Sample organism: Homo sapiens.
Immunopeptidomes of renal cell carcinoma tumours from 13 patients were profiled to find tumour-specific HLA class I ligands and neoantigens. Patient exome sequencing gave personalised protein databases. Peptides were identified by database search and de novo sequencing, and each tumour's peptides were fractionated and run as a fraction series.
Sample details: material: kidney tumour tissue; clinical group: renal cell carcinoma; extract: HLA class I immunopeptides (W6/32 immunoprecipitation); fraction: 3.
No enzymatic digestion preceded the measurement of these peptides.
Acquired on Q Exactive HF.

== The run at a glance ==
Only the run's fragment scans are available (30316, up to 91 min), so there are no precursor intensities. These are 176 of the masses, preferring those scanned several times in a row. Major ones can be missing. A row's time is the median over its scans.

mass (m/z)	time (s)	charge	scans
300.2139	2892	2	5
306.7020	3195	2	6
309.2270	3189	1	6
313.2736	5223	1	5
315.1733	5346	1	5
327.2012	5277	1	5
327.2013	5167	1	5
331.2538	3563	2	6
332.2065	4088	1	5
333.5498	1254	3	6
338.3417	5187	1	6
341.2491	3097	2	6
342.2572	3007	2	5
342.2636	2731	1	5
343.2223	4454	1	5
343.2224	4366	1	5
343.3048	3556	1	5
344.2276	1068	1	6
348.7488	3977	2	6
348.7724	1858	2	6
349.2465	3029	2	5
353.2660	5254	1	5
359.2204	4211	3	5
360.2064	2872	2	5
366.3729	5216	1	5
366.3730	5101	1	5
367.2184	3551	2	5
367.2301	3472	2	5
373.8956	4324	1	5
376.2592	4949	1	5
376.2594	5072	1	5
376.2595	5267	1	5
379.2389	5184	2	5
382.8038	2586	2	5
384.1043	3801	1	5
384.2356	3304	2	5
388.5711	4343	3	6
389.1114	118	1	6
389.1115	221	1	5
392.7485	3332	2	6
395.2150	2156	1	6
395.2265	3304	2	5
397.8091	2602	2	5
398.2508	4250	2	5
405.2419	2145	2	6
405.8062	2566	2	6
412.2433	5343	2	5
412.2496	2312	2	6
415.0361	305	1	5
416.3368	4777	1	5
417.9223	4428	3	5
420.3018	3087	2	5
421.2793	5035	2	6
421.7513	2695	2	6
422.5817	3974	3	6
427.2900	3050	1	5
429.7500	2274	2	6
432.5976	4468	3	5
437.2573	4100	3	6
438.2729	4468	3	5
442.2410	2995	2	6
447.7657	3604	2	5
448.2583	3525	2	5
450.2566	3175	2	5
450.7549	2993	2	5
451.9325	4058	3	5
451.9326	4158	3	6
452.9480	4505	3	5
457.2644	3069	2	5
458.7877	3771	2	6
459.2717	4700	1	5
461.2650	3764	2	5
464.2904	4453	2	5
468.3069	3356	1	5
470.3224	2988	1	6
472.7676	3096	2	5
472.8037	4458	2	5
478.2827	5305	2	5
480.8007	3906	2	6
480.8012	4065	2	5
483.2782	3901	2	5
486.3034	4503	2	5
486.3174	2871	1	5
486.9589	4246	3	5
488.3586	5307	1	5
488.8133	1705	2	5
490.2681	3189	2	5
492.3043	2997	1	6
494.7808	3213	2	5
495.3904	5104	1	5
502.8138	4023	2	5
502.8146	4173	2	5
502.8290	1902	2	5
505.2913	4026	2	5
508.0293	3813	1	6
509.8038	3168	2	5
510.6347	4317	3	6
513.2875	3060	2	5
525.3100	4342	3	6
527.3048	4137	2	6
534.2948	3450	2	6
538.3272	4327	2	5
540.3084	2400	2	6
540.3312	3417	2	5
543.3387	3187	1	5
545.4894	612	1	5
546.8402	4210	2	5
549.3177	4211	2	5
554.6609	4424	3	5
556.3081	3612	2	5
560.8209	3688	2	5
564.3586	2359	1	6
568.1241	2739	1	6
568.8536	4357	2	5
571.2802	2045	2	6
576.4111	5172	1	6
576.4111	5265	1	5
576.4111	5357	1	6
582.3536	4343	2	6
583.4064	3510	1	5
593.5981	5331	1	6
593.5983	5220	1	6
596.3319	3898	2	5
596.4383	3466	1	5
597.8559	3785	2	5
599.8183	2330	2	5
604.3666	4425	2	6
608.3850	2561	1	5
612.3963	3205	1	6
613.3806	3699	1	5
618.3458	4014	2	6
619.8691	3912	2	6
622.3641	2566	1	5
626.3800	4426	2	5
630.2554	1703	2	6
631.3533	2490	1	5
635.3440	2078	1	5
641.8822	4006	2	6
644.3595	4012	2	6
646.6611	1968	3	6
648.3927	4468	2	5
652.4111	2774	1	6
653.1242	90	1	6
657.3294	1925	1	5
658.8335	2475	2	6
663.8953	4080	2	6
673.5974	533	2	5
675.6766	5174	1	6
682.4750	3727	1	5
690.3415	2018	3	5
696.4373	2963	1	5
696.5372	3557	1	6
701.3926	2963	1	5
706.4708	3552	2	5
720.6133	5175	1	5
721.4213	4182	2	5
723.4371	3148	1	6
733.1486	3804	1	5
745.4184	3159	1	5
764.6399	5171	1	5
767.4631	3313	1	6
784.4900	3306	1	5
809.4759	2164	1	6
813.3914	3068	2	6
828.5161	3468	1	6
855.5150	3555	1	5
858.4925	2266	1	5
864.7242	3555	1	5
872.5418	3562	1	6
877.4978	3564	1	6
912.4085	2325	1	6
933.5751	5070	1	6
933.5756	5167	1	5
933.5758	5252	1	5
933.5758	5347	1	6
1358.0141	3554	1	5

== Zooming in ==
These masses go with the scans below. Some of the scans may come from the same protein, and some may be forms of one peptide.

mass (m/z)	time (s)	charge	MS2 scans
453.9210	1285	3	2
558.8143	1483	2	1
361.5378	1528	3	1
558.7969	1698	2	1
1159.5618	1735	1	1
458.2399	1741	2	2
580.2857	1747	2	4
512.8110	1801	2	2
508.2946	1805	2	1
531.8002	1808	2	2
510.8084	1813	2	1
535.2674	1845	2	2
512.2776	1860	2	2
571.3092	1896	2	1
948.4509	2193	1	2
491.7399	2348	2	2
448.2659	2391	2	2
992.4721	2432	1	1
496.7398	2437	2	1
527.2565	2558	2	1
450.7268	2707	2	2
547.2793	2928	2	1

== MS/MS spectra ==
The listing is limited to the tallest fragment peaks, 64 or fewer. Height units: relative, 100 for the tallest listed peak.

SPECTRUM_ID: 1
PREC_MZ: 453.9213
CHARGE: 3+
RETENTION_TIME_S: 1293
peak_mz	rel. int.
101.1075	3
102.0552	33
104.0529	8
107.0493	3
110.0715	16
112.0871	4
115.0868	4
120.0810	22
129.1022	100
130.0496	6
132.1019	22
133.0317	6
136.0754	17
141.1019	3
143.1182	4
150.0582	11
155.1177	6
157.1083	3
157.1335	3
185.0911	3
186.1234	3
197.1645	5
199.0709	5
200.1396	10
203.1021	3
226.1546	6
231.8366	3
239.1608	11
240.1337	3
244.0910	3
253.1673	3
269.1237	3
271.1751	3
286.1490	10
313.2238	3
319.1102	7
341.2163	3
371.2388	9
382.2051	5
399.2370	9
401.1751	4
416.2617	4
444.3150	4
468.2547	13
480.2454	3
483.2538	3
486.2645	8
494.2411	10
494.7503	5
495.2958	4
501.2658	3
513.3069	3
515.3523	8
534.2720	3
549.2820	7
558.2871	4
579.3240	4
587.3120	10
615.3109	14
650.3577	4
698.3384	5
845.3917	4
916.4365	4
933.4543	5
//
Peak identities:
y(1): 132.1019
y(4): 444.3150
y(5): 515.3523
b(2): 286.1490
b(3): 399.2370
b(4): 486.2645
b(5): 615.3109
b(7): 845.3917
b(8): 916.4365
b(10)++: 558.2871
b(2)-NH3: 269.1237
b(3)-NH3: 382.2051
b(4)-H2O: 468.2547
b(6)-H2O: 698.3384
b(10)-H2O++: 549.2820
a(3): 371.2388
a(5): 587.3120
int. AKA: 271.1751
int. KAL: 313.2238
imm K: 101.1075
imm E: 102.0552
imm R-NH3: 112.0871
Putative IDs:
  REISETEAKALL (firm, 99%)
From: Transcription factor E3 (TFE3, P19532)

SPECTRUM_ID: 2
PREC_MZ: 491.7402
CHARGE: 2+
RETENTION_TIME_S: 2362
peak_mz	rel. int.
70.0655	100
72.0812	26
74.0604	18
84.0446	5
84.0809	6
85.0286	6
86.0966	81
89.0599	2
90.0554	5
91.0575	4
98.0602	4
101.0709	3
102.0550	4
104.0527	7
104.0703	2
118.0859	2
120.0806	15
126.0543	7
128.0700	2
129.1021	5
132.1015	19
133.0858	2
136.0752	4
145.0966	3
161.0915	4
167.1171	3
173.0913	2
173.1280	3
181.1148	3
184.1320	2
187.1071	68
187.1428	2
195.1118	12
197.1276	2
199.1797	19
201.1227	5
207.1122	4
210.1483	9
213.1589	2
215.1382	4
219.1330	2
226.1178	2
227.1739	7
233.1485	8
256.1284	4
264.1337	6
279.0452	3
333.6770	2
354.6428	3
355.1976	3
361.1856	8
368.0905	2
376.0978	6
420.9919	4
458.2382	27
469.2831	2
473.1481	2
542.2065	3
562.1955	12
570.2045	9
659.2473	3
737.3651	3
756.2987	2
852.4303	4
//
Peak identities: nothing assigned
Putative IDs: unidentified

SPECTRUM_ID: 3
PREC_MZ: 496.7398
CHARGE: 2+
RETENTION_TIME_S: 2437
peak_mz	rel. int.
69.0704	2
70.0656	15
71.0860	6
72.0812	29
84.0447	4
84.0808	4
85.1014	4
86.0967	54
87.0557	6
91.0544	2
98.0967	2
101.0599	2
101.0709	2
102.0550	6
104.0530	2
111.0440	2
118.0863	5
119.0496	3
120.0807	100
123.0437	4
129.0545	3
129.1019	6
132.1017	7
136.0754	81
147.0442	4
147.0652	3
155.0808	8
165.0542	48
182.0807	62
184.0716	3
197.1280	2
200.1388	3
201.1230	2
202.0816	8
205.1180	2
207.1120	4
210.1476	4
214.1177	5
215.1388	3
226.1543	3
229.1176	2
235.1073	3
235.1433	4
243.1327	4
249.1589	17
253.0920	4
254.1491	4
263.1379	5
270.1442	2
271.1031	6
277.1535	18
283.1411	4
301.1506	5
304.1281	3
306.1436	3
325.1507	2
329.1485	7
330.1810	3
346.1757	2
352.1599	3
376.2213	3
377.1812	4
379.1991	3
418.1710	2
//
Peak identities:
y(1): 182.0807
y(2): 329.1485
b(2): 277.1535
b(3): 376.2213
a(2): 249.1589
int. NS-H2O: 184.0716
int. NS: 202.0816
int. SF-CO: 207.1120
int. VN: 214.1177
int. SF: 235.1073
int. YV-CO: 235.1433
int. YV: 263.1379
int. VNS-H2O: 283.1411
int. VNS: 301.1506
int. YVN: 377.1812
imm V: 72.0812
imm L/I: 86.0967
imm N: 87.0557
imm F: 120.0807
imm Y: 136.0754
Putative IDs:
  IYVNSSFY (fair, 75%)
  another sequence or form (speculative, 25%)
From: Broad substrate specificity ATP-binding cassette transporter ABCG2 (ABCG2, Q9UNQ0), if the peptide is right

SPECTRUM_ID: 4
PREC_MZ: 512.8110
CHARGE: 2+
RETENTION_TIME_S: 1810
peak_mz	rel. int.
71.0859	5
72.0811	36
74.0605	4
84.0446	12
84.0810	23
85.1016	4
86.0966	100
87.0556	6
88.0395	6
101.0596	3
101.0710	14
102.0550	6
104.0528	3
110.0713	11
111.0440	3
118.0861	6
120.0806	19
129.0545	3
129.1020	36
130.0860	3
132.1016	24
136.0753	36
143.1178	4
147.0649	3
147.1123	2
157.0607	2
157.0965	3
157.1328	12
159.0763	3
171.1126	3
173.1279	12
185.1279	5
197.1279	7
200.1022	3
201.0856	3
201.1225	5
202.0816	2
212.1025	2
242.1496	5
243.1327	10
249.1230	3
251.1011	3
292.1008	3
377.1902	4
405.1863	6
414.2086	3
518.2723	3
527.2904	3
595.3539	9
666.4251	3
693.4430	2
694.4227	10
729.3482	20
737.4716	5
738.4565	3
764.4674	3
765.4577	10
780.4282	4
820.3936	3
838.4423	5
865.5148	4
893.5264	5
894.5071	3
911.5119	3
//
Peak identities:
y(1): 132.1016
b(6): 694.4227
b(7): 765.4577
b(8): 893.5264
y(2)-H2O: 242.1496
y(2)-NH3: 243.1327
y(8)-NH3: 894.5071
a(6): 666.4251
a(7): 737.4716
imm V: 72.0811
imm Q-NH3: 84.0446
imm L/I: 86.0966
imm D: 88.0395
imm Q: 101.0710
Putative IDs:
  LPRDVLAQL (good, 85%)
  another sequence or form (speculative, 15%)
From: Trophoblast glycoprotein (TPBG, Q13641)

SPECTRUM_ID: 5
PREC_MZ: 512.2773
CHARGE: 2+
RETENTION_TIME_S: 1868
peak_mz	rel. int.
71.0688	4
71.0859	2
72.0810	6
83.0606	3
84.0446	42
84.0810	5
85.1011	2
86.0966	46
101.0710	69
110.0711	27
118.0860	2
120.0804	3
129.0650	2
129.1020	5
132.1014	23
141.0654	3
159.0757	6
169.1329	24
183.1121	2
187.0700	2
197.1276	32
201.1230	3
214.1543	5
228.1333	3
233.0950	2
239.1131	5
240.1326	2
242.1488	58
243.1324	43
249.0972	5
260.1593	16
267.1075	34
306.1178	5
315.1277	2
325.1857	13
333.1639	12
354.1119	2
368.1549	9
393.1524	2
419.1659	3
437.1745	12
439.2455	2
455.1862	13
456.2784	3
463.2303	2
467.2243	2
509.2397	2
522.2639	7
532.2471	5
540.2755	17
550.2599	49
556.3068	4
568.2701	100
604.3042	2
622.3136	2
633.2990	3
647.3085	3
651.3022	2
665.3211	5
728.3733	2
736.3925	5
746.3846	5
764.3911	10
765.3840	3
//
Peak identities:
y(1): 132.1014
y(2): 260.1593
y(4): 456.2784
b(2): 267.1075
b(3): 368.1549
b(4): 455.1862
b(5): 568.2701
b(6): 665.3211
b(6)++: 333.1639
b(7): 764.3911
y(2)-H2O: 242.1488
y(2)-NH3: 243.1324
b(2)-H2O: 249.0972
b(4)-H2O: 437.1745
b(5)-H2O: 550.2599
b(6)-H2O: 647.3085
b(7)-H2O: 746.3846
a(2): 239.1131
a(5): 540.2755
a(7): 736.3925
int. PV-CO: 169.1329
int. SL-H2O: 183.1121
int. PV: 197.1276
int. SL: 201.1230
int. VQ: 228.1333
int. PVQ: 325.1857
imm V: 72.0810
imm E-H2O: 84.0446
imm L/I: 86.0966
imm Q: 101.0710
imm H: 110.0711
Putative IDs:
  HETSLPVQL (firm, 99%)
From: Leucine-rich repeat serine/threonine-protein kinase 2 (LRRK2, Q5S007)

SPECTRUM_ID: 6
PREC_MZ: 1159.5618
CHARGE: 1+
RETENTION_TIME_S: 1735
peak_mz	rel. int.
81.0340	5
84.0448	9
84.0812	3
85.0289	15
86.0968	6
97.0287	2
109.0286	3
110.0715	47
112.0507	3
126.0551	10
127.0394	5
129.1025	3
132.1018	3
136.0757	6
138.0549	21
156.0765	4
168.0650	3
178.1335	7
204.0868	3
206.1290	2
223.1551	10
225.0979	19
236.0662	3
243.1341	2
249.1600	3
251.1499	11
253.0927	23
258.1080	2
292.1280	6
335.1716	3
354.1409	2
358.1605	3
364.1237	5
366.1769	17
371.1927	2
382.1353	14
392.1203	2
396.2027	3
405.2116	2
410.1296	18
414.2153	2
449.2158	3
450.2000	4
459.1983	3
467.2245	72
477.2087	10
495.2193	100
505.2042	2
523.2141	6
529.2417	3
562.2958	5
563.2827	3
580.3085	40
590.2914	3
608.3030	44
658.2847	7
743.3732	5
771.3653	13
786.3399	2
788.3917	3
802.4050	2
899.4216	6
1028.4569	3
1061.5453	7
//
Peak identities:
y(1): 132.1018
y(6): 802.4050
b(2): 243.1341
b(3): 358.1605
b(4): 495.2193
b(5): 608.3030
b(6): 771.3653
b(7): 899.4216
y(3)-H2O: 371.1927
b(4)-H2O: 477.2087
b(5)-H2O: 590.2914
a(4): 467.2245
a(5): 580.3085
a(6): 743.3732
int. EDH-H2O: 364.1237
int. DHI: 366.1769
int. EDH: 382.1353
int. IYQ: 405.2116
int. HIY: 414.2153
int. DHIY: 529.2417
imm E-H2O: 84.0448
imm L/I: 86.0968
imm H: 110.0715
imm Y: 136.0757
Putative IDs:
  IEDHIYQEL (firm, 99%)
From: Transcription elongation factor A protein 3 (TCEA3, O75764)

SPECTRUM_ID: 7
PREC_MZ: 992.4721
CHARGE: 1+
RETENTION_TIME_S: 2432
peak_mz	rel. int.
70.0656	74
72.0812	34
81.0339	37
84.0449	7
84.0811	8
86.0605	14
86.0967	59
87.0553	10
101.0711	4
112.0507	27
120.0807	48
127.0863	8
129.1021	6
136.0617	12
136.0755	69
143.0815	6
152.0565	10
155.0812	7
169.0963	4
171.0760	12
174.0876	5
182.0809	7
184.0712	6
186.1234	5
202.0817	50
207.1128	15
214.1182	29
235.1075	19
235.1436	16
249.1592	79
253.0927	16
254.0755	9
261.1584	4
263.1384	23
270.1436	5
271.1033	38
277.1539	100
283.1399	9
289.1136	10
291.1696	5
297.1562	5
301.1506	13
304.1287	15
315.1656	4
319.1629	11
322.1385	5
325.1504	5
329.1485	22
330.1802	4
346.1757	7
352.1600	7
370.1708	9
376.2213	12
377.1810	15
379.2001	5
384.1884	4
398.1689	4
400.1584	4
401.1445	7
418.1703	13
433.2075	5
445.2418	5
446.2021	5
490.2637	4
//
Peak identities:
y(1): 182.0809
y(2): 329.1485
b(2): 277.1539
b(3): 376.2213
b(4): 490.2637
y(3)-H2O: 398.1689
a(2): 249.1592
int. NSS-H2O: 271.1033
int. VNS-H2O: 283.1399
int. NSS: 289.1136
int. VNS: 301.1506
int. SSF-H2O: 304.1287
int. SSF: 322.1385
int. YVN: 377.1810
imm V: 72.0812
imm L/I: 86.0967
imm N: 87.0553
imm F: 120.0807
imm Y: 136.0755
Putative IDs:
  IYVNSSFY (firm, 98%)
From: Broad substrate specificity ATP-binding cassette transporter ABCG2 (ABCG2, Q9UNQ0)

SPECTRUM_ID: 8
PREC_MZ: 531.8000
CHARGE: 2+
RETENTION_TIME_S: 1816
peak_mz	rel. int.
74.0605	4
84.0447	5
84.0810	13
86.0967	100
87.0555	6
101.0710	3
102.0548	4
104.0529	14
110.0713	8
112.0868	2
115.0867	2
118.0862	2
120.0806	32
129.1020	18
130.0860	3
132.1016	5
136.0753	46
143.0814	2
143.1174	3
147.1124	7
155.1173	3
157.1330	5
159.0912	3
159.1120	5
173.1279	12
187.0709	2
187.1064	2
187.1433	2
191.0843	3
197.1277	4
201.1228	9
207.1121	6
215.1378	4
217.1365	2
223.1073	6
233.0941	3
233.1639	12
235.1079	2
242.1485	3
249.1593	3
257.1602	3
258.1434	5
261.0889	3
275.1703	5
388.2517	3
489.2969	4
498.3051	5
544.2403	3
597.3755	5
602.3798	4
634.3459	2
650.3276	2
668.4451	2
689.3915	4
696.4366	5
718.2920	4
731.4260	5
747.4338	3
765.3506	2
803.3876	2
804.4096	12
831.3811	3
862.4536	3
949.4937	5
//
Peak identities:
y(1): 147.1124
y(2): 275.1703
y(3): 388.2517
y(4): 489.2969
y(5): 602.3798
y(6): 731.4260
y(7): 862.4536
y(8): 949.4937
b(2): 201.1228
y(1)-H2O: 129.1020
y(1)-NH3: 130.0860
y(2)-H2O: 257.1602
y(2)-NH3: 258.1434
a(2): 173.1279
imm T: 74.0605
imm E-H2O: 84.0447
imm K-NH3: 84.0810
imm L/I: 86.0967
imm Q: 101.0710
imm E: 102.0548
imm M: 104.0529
Putative IDs:
  LSMELTIQK (good, 90%)
From: Centromere/kinetochore protein zw10 homolog (ZW10, O43264)

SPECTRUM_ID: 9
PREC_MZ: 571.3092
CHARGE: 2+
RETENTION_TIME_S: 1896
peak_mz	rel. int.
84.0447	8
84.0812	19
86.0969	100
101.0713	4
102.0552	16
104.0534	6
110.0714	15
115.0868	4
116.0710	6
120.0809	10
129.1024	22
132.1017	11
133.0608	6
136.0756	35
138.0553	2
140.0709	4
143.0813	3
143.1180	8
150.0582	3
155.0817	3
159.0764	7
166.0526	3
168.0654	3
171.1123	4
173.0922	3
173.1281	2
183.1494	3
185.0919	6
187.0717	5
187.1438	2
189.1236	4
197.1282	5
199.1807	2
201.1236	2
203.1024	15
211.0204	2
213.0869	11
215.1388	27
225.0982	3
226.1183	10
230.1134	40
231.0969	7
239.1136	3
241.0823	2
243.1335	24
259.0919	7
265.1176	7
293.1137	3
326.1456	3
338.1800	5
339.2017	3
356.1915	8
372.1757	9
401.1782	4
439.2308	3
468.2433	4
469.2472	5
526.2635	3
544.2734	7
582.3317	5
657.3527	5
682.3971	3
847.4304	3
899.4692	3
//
Peak identities:
y(1): 132.1017
y(3): 356.1915
y(5): 544.2734
y(6): 657.3527
b(2): 243.1335
b(3): 372.1757
y(2)-H2O: 201.1236
y(3)-H2O: 338.1800
y(4)-H2O: 439.2308
y(5)-H2O: 526.2635
a(2): 215.1388
int. STH: 326.1456
imm E-H2O: 84.0447
imm L/I: 86.0969
imm E: 102.0552
imm H: 110.0714
Putative IDs:
  IEEIISTHSL (firm, 99%)
From: Ras GTPase-activating-like protein IQGAP2 (IQGAP2, Q13576)

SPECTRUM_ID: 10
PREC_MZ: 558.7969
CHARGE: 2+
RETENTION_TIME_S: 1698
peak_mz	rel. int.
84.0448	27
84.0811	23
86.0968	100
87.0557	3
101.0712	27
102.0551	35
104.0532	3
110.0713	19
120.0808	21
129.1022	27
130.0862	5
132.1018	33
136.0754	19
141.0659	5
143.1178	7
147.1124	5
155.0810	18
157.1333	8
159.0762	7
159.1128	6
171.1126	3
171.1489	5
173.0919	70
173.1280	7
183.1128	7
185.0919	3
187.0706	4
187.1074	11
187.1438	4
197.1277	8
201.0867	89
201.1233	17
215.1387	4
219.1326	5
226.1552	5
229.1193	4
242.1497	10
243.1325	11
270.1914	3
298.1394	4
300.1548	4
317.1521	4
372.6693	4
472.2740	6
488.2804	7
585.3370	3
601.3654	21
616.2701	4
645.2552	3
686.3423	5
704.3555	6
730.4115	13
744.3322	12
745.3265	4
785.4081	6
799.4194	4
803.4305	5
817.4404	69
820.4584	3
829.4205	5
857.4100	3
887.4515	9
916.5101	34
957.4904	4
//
Peak identities:
y(1): 132.1018
y(4): 488.2804
y(5): 601.3654
y(6): 730.4115
y(7): 817.4404
y(8): 916.5101
b(2): 201.0867
b(3): 300.1548
b(7): 785.4081
y(2)-H2O: 243.1325
a(2): 173.0919
int. VS-CO: 159.1128
int. VS: 187.1074
int. EV-CO: 201.1233
int. EV: 229.1193
int. LR: 270.1914
imm E-H2O: 84.0448
imm L/I: 86.0968
imm E: 102.0551
Putative IDs:
  AEVSELRAEL (firm, 99%)
From: Myosin-14 (MYH14, Q7Z406)

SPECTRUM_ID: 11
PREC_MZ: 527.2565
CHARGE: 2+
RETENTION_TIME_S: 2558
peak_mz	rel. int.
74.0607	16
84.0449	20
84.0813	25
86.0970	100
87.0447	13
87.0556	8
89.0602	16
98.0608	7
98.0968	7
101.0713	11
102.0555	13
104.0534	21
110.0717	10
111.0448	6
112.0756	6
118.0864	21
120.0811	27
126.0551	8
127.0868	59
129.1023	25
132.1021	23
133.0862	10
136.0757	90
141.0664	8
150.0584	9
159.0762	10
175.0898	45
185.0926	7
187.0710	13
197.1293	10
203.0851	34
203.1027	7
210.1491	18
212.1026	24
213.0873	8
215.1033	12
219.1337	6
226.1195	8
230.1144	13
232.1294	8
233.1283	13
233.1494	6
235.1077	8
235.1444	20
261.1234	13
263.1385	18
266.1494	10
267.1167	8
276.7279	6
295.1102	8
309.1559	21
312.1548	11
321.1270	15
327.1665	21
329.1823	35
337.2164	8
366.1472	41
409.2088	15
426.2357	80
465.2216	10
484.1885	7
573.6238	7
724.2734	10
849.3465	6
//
Peak identities:
y(1): 118.0864
y(2): 232.1294
y(3): 329.1823
y(4): 426.2357
b(2): 203.0851
b(3): 366.1472
b(4): 465.2216
y(2)-NH3: 215.1033
y(3)-NH3: 312.1548
y(4)-NH3: 409.2088
a(2): 175.0898
int. PPN: 309.1559
imm N: 87.0556
imm M: 104.0534
imm Y: 136.0757
Putative IDs:
  AMYVYPPNV (firm, 99%)
From: Phosphatidylinositol 4,5-bisphosphate 3-kinase catalytic subunit alpha isoform (PIK3CA, P42336)

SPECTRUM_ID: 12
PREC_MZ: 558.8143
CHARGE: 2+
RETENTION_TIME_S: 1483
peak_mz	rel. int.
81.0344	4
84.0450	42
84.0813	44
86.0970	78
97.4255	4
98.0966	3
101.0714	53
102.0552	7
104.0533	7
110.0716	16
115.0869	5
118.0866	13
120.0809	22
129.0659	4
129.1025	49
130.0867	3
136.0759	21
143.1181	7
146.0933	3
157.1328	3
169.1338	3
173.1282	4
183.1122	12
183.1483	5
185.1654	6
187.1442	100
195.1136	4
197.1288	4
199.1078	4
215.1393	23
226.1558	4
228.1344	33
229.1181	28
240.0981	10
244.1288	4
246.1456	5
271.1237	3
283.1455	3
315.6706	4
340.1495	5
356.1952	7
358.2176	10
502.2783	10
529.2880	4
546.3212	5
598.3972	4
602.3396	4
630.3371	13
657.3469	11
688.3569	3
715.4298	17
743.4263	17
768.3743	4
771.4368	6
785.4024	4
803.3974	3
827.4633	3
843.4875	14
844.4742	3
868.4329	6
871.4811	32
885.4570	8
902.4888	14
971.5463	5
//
Peak identities:
y(1): 118.0866
y(2): 246.1456
y(6): 771.4368
y(7): 902.4888
b(2): 215.1393
b(4): 502.2783
b(5): 630.3371
b(5)++: 315.6706
b(6): 743.4263
b(7): 871.4811
y(2)-H2O: 228.1344
y(2)-NH3: 229.1181
y(3)-H2O: 356.1952
y(7)-NH3: 885.4570
b(2)-H2O: 197.1288
a(2): 187.1442
a(6): 715.4298
a(7): 843.4875
int. LMRQ: 529.2880
imm Q-NH3: 84.0450
imm L/I: 86.0970
imm Q: 101.0714
imm M: 104.0533
Putative IDs:
  TLMRQLQQV (firm, 99%)
From: Uncharacterized protein C20orf96 (C20orf96, Q9NUD7)

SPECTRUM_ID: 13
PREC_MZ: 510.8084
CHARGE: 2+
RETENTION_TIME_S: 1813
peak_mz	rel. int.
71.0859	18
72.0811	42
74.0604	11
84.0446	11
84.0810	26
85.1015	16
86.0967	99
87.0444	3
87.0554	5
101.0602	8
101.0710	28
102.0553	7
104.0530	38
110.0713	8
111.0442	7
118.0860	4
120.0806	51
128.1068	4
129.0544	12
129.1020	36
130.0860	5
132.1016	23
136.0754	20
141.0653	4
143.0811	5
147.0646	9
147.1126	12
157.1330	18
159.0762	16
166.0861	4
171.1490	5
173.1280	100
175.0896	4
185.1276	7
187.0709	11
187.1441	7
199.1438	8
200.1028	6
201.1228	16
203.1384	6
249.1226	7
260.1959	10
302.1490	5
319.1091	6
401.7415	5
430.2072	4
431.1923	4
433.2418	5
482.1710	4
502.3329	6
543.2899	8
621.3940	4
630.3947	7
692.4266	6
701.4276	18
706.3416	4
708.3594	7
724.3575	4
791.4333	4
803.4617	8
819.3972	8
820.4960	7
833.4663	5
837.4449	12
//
Peak identities:
y(1): 147.1126
y(2): 260.1959
y(5): 621.3940
y(6): 692.4266
y(7): 820.4960
b(2): 201.1228
y(1)-H2O: 129.1020
y(1)-NH3: 130.0860
y(7)-NH3: 803.4617
y(7)-H2O++: 401.7415
a(1): 74.0604
a(2): 173.1280
int. QA: 200.1028
int. TF: 249.1226
int. ATFI: 433.2418
imm V: 72.0811
imm Q-NH3: 84.0446
imm K-NH3: 84.0810
imm L/I: 86.0967
imm Q: 101.0710
imm F: 120.0806
Putative IDs:
  TVQATFILK (firm, 99%)
From: Tectonin beta-propeller repeat-containing protein 2 (TECPR2, O15040)

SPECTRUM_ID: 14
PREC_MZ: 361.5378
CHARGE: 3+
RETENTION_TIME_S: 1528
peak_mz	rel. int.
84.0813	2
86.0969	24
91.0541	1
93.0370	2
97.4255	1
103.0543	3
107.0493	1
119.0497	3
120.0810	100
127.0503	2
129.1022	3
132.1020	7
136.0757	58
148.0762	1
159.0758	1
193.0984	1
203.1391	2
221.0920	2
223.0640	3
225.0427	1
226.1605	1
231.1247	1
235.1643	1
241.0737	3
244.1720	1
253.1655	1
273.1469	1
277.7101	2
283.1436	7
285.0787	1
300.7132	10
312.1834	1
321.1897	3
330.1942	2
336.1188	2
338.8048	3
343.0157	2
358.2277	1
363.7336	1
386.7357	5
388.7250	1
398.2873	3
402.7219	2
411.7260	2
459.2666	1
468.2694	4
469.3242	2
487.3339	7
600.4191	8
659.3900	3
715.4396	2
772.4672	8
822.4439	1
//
Peak identities:
y(1): 132.1020
y(2): 203.1391
y(4): 487.3339
y(4)++: 244.1720
y(5): 600.4191
y(5)++: 300.7132
y(6): 715.4396
y(6)++: 358.2277
y(7): 772.4672
y(7)++: 386.7357
y(8)++: 468.2694
y(4)-H2O: 469.3242
y(8)-H2O++: 459.2666
a(2): 283.1436
int. YG-CO: 193.0984
int. YG: 221.0920
int. YGD: 336.1188
int. LRK: 398.2873
imm K-NH3: 84.0813
imm L/I: 86.0969
imm F: 120.0810
imm Y: 136.0757
Putative IDs:
  FYGDLRKAL (firm, 99%)
From: StAR-related lipid transfer protein 4 (STARD4, Q96DR4)

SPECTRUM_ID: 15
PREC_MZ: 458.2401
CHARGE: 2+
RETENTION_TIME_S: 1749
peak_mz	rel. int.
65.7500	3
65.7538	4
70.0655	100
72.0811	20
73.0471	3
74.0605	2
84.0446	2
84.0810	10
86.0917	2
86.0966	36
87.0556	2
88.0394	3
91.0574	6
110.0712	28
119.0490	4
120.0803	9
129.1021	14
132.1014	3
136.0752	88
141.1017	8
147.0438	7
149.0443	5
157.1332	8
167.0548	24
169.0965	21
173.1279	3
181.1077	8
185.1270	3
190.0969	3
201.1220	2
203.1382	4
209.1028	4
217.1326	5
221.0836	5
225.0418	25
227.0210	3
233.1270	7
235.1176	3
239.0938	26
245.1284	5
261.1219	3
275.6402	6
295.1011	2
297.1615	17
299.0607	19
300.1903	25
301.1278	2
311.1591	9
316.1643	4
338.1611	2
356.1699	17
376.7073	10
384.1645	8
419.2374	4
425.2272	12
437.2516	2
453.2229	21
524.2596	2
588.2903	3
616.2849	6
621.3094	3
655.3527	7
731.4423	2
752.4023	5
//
Peak identities:
y(1): 132.1014
y(2): 203.1382
y(3): 300.1903
y(4): 437.2516
y(6): 655.3527
y(7): 752.4023
y(7)++: 376.7073
b(2): 261.1219
b(5): 616.2849
y(2)-H2O: 185.1270
y(4)-H2O: 419.2374
a(2): 233.1270
a(5): 588.2903
int. PA-CO: 141.1017
int. PA: 169.0965
int. AH-CO: 181.1077
int. AH: 209.1028
int. PF-CO: 217.1326
int. HP: 235.1176
int. PF: 245.1284
int. PFA: 316.1643
int. FAH: 356.1699
int. PFAH: 453.2229
int. PFAHPA: 621.3094
imm P: 70.0655
imm L/I: 86.0966
imm H: 110.0712
imm F: 120.0803
imm Y: 136.0752
Putative IDs:
  YPFAHPAI (firm, 99%)
From: Guanine nucleotide exchange protein SMCR8 (SMCR8, Q8TEV9)

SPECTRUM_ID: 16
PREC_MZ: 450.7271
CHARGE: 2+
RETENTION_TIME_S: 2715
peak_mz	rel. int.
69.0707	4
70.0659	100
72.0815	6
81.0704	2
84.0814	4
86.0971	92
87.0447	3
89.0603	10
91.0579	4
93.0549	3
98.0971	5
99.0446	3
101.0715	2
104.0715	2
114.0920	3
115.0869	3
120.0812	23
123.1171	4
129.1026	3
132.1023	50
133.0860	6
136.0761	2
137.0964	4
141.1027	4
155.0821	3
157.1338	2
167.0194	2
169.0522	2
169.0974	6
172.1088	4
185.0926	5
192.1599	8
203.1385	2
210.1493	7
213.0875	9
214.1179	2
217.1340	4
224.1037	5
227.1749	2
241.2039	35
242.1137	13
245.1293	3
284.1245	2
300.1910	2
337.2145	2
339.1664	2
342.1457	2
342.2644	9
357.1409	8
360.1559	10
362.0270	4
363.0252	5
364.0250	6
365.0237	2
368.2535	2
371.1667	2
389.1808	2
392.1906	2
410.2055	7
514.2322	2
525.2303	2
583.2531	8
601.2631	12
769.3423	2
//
Peak identities:
y(1): 132.1023
y(2): 203.1385
y(3): 300.1910
b(2): 213.0875
b(3): 360.1559
b(5): 514.2322
b(6): 601.2631
y(1)-H2O: 114.0920
b(3)-H2O: 342.1457
b(6)-H2O: 583.2531
a(2): 185.0926
int. PA-CO: 141.1027
int. PG: 155.0821
int. PA: 169.0974
int. PF-CO: 217.1340
int. PGS-H2O: 224.1037
int. PGS: 242.1137
int. PF: 245.1293
int. PGSP: 339.1664
int. FPGS: 389.1808
int. PGSPA: 410.2055
imm P: 70.0659
imm L/I: 86.0971
imm F: 120.0812
Putative IDs:
  DPFPGSPAI (firm, 99%)
From: Integrator complex subunit 5 (INTS5, Q6P9B9)

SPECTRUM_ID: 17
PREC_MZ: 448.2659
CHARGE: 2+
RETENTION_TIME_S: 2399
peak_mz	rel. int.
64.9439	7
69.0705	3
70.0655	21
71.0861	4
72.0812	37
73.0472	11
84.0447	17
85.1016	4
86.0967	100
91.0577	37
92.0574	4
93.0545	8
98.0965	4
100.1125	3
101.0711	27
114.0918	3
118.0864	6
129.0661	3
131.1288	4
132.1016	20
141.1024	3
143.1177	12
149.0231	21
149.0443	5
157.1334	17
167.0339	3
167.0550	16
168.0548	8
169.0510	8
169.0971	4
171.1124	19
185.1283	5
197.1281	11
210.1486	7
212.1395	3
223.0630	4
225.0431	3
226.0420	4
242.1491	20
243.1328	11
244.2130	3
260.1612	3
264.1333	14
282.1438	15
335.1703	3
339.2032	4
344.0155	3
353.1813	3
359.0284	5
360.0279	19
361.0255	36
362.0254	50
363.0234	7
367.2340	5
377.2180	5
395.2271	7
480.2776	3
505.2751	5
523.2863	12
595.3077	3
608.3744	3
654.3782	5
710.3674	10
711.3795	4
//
Peak identities:
y(1): 132.1016
y(2): 260.1612
y(6): 654.3782
b(2): 171.1124
b(3): 242.1491
b(4): 339.2032
b(6): 523.2863
y(1)-H2O: 114.0918
y(2)-NH3: 243.1328
b(6)-H2O: 505.2751
a(2): 143.1177
int. PPS-H2O: 264.1333
int. PPS: 282.1438
int. APPS: 353.1813
int. PPSI: 395.2271
imm P: 70.0655
imm V: 72.0812
imm Q-NH3: 84.0447
imm L/I: 86.0967
imm Q: 101.0711
Putative IDs:
  VAAPPSIQI (firm, 99%)
From: Intraflagellar transport protein 43 homolog (IFT43, Q96FT9)

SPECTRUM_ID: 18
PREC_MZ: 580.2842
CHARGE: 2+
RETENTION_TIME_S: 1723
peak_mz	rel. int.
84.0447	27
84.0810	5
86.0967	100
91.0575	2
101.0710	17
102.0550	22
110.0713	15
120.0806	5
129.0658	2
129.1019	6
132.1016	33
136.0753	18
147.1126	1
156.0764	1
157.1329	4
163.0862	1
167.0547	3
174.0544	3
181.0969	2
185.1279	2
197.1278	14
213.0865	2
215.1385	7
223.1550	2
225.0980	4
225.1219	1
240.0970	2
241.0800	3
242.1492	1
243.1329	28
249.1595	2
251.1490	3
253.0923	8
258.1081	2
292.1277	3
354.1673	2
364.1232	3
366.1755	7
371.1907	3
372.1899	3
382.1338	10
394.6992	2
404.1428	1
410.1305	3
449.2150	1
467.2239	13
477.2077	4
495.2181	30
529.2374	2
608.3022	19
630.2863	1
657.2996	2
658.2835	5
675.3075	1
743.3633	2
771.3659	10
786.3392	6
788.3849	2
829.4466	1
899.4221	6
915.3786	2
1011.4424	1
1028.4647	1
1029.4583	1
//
Same neutral mass as scan 6, at another charge and at about the same time. Shared peaks include scan 6's b(2), b(4), b(5), b(6), b(7) and y(1).
Peak identities:
y(1): 132.1016
b(2): 243.1329
b(4): 495.2181
b(5): 608.3022
b(6): 771.3659
b(7): 899.4221
b(8): 1028.4647
y(3)-H2O: 371.1907
y(8)-NH3: 1029.4583
b(2)-H2O: 225.1219
b(4)-H2O: 477.2077
b(8)-NH3: 1011.4424
a(2): 215.1385
a(4): 467.2239
int. HI-CO: 223.1550
int. DH-CO: 225.0980
int. QE-H2O: 240.0970
int. HI: 251.1490
int. DH: 253.0923
int. QE: 258.1081
int. YQ: 292.1277
int. EDH-H2O: 364.1232
int. DHI: 366.1755
int. EDH: 382.1338
int. DHIY: 529.2374
imm E-H2O: 84.0447
imm L/I: 86.0967
imm Q: 101.0710
imm E: 102.0550
imm H: 110.0713
imm Y: 136.0753
Putative IDs:
  IEDHIYQEL (firm, 99%)
From: Transcription elongation factor A protein 3 (TCEA3, O75764)

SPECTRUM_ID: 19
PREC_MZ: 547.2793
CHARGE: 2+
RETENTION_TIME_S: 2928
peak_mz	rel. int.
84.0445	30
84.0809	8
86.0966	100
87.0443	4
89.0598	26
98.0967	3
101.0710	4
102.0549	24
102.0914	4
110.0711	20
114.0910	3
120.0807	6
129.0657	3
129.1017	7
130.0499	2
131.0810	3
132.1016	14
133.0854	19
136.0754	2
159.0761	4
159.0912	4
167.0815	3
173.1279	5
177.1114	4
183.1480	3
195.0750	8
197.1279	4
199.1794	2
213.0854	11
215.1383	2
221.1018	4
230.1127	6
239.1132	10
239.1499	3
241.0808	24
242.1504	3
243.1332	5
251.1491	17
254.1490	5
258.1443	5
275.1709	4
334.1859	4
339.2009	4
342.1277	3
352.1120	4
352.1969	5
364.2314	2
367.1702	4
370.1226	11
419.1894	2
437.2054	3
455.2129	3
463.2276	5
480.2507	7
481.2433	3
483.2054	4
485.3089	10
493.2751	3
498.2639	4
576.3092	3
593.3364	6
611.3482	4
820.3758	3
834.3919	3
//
Peak identities:
y(1): 132.1016
y(4): 498.2639
y(5): 611.3482
b(2): 241.0808
b(3): 370.1226
b(4): 483.2054
b(7): 834.3919
y(1)-H2O: 114.0910
y(2)-H2O: 242.1504
y(2)-NH3: 243.1332
y(4)-H2O: 480.2507
y(4)-NH3: 481.2433
y(5)-H2O: 593.3364
b(3)-H2O: 352.1120
a(1): 84.0445
a(2): 213.0854
a(3): 342.1277
a(4): 455.2129
int. HT-H2O: 221.1018
int. TQ: 230.1127
int. HT: 239.1132
int. LH: 251.1491
int. LHT-H2O: 334.1859
int. LHT: 352.1969
int. LLH: 364.2314
int. HTQ: 367.1702
int. ELLH: 493.2751
imm L/I: 86.0966
imm Q: 101.0710
imm E: 102.0549
imm H: 110.0711
Putative IDs:
  [Gln->pyro-Glu]-QEELLHTQL (firm, 99%)
From: Dynamin-like GTPase OPA1, mitochondrial (OPA1, O60313)

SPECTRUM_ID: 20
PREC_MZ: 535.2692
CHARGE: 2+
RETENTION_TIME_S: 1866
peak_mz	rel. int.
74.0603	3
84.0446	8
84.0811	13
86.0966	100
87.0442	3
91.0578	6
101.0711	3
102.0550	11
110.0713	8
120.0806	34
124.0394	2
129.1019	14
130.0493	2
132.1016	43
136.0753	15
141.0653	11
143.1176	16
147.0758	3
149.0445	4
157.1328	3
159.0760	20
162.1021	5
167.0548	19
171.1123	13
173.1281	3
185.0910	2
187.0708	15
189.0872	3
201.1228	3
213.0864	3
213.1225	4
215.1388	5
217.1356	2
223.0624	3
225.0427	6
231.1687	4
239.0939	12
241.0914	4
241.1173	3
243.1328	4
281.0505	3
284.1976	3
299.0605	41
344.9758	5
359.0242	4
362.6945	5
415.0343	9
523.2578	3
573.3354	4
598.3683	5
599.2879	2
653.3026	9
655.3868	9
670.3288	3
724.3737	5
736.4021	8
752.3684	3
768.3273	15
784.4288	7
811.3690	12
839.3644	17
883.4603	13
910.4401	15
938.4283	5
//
Peak identities:
y(1): 132.1016
y(2): 231.1687
y(5): 573.3354
y(6): 736.4021
y(7): 883.4603
b(2): 187.0708
b(5): 653.3026
b(6): 768.3273
b(7): 839.3644
b(8): 938.4283
y(3)-H2O: 284.1976
a(2): 159.0760
a(7): 811.3690
a(8): 910.4401
int. AV-CO: 143.1176
int. AV: 171.1123
imm E-H2O: 84.0446
imm L/I: 86.0966
imm E: 102.0550
imm F: 120.0806
imm Y: 136.0753
Putative IDs:
  GEFYRDAVL (firm, 99%)
From: Leucine-rich repeat serine/threonine-protein kinase 2 (LRRK2, Q5S007)

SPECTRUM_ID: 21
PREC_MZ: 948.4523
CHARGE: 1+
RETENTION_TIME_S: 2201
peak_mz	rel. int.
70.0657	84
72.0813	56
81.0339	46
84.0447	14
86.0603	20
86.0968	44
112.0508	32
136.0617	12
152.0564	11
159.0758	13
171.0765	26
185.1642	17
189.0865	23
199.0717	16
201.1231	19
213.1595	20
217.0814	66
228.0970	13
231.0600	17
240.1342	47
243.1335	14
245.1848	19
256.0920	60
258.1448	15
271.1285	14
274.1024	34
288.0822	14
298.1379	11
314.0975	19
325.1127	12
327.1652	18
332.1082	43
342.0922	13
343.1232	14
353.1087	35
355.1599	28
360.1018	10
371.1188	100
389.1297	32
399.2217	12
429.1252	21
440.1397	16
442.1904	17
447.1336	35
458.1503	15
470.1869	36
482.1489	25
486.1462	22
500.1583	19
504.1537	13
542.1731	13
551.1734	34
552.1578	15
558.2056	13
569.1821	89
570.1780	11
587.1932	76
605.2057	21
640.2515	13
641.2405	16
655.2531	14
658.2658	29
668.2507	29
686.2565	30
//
Peak identities:
y(2): 245.1848
b(2): 217.0814
b(3): 332.1082
b(4): 447.1336
b(5): 504.1537
b(6): 605.2057
b(4)-H2O: 429.1252
b(5)-H2O: 486.1462
b(6)-H2O: 587.1932
b(7)-H2O: 686.2565
a(2): 189.0865
int. GTV-H2O: 240.1342
int. DGT-H2O: 256.0920
int. GTV: 258.1448
int. DGT: 274.1024
int. DDG: 288.0822
int. EDD-H2O: 342.0922
int. EDD: 360.1018
int. DDGT: 389.1297
imm V: 72.0813
imm E-H2O: 84.0447
imm L/I: 86.0968
Putative IDs:
  SEDDGTVLL (firm, 99%)
From: TAR DNA-binding protein 43 (TARDBP, Q13148)

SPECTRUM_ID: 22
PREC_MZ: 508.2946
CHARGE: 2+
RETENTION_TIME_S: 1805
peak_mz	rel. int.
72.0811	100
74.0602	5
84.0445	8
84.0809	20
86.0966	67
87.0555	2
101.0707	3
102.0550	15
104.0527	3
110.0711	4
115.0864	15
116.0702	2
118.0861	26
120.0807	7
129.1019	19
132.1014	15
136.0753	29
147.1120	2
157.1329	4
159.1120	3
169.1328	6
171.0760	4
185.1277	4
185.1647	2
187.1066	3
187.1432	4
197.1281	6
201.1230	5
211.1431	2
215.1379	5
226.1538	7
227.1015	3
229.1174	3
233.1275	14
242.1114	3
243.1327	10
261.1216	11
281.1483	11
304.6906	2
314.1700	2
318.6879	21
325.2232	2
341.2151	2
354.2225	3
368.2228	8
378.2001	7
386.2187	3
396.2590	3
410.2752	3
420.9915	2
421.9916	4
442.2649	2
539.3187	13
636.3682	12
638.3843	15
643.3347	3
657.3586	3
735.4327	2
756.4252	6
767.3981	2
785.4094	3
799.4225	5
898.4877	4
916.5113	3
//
Peak identities:
y(1): 118.0861
y(2): 281.1483
y(3): 378.2001
y(8): 916.5113
b(2): 197.1281
b(3): 325.2232
b(4): 396.2590
b(6): 638.3843
b(7): 735.4327
b(7)++: 368.2228
b(8): 898.4877
a(2): 169.1328
int. AL-CO: 157.1329
int. AL: 185.1277
int. LE-CO: 215.1379
int. PK: 226.1538
int. EP: 227.1015
int. PY-CO: 233.1275
int. LE: 243.1327
int. PY: 261.1216
int. ALE: 314.1700
int. PKAL: 410.2752
int. KALE: 442.2649
int. PKALE: 539.3187
int. PKALEP: 636.3682
imm V: 72.0811
imm E-H2O: 84.0445
imm K-NH3: 84.0809
imm L/I: 86.0966
imm E: 102.0550
imm Y: 136.0753
Putative IDs:
  VPKALEPYV (firm, 99%)
From: Transcription factor Dp family member 3 (TFDP3, Q5H9I0) (or a close relative)

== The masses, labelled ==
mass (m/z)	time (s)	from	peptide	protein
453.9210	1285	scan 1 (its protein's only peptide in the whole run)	REISETEAKALL	TFE3 (rests on one peptide)
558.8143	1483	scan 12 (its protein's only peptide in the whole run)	TLMRQLQQV	C20orf96 (rests on one peptide)
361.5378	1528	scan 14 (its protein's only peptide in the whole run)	FYGDLRKAL	STARD4 (rests on one peptide)
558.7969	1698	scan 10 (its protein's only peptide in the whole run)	AEVSELRAEL	MYH14 (rests on one peptide)
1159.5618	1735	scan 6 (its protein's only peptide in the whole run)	IEDHIYQEL	TCEA3 (rests on one peptide)
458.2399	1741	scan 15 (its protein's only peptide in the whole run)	YPFAHPAI	SMCR8 (rests on one peptide)
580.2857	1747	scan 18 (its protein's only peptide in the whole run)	IEDHIYQEL	TCEA3 (rests on one peptide)
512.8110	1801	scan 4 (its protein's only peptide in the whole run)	LPRDVLAQL	TPBG (rests on one peptide)
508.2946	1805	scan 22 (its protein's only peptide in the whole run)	VPKALEPYV	TFDP3 (or a close relative) (rests on one peptide)
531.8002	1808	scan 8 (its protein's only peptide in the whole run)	LSMELTIQK	ZW10 (rests on one peptide)
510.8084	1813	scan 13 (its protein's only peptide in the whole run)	TVQATFILK	TECPR2 (rests on one peptide)
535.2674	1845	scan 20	GEFYRDAVL	LRRK2
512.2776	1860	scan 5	HETSLPVQL	LRRK2
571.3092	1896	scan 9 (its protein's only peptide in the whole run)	IEEIISTHSL	IQGAP2 (rests on one peptide)
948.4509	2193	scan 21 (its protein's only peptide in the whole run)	SEDDGTVLL	TARDBP (rests on one peptide)
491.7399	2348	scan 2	unassigned	-
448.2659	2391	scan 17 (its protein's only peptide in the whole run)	VAAPPSIQI	IFT43 (rests on one peptide)
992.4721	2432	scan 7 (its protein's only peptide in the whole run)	IYVNSSFY	ABCG2 (rests on one peptide)
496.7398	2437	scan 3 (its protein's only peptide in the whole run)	IYVNSSFY (uncertain)	ABCG2, if the peptide is right (rests on one peptide)
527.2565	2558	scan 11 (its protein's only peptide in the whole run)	AMYVYPPNV	PIK3CA (rests on one peptide)
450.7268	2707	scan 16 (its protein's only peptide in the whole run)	DPFPGSPAI	INTS5 (rests on one peptide)
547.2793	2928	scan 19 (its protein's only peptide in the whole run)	[Gln->pyro-Glu]-QEELLHTQL	OPA1 (rests on one peptide)

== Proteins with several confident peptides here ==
- Scans 5 and 20: 2 peptides of Leucine-rich repeat serine/threonine-protein kinase 2 (LRRK2, Q5S007). These scans cover residues 494-502 and 914-922 of its 2527 residues.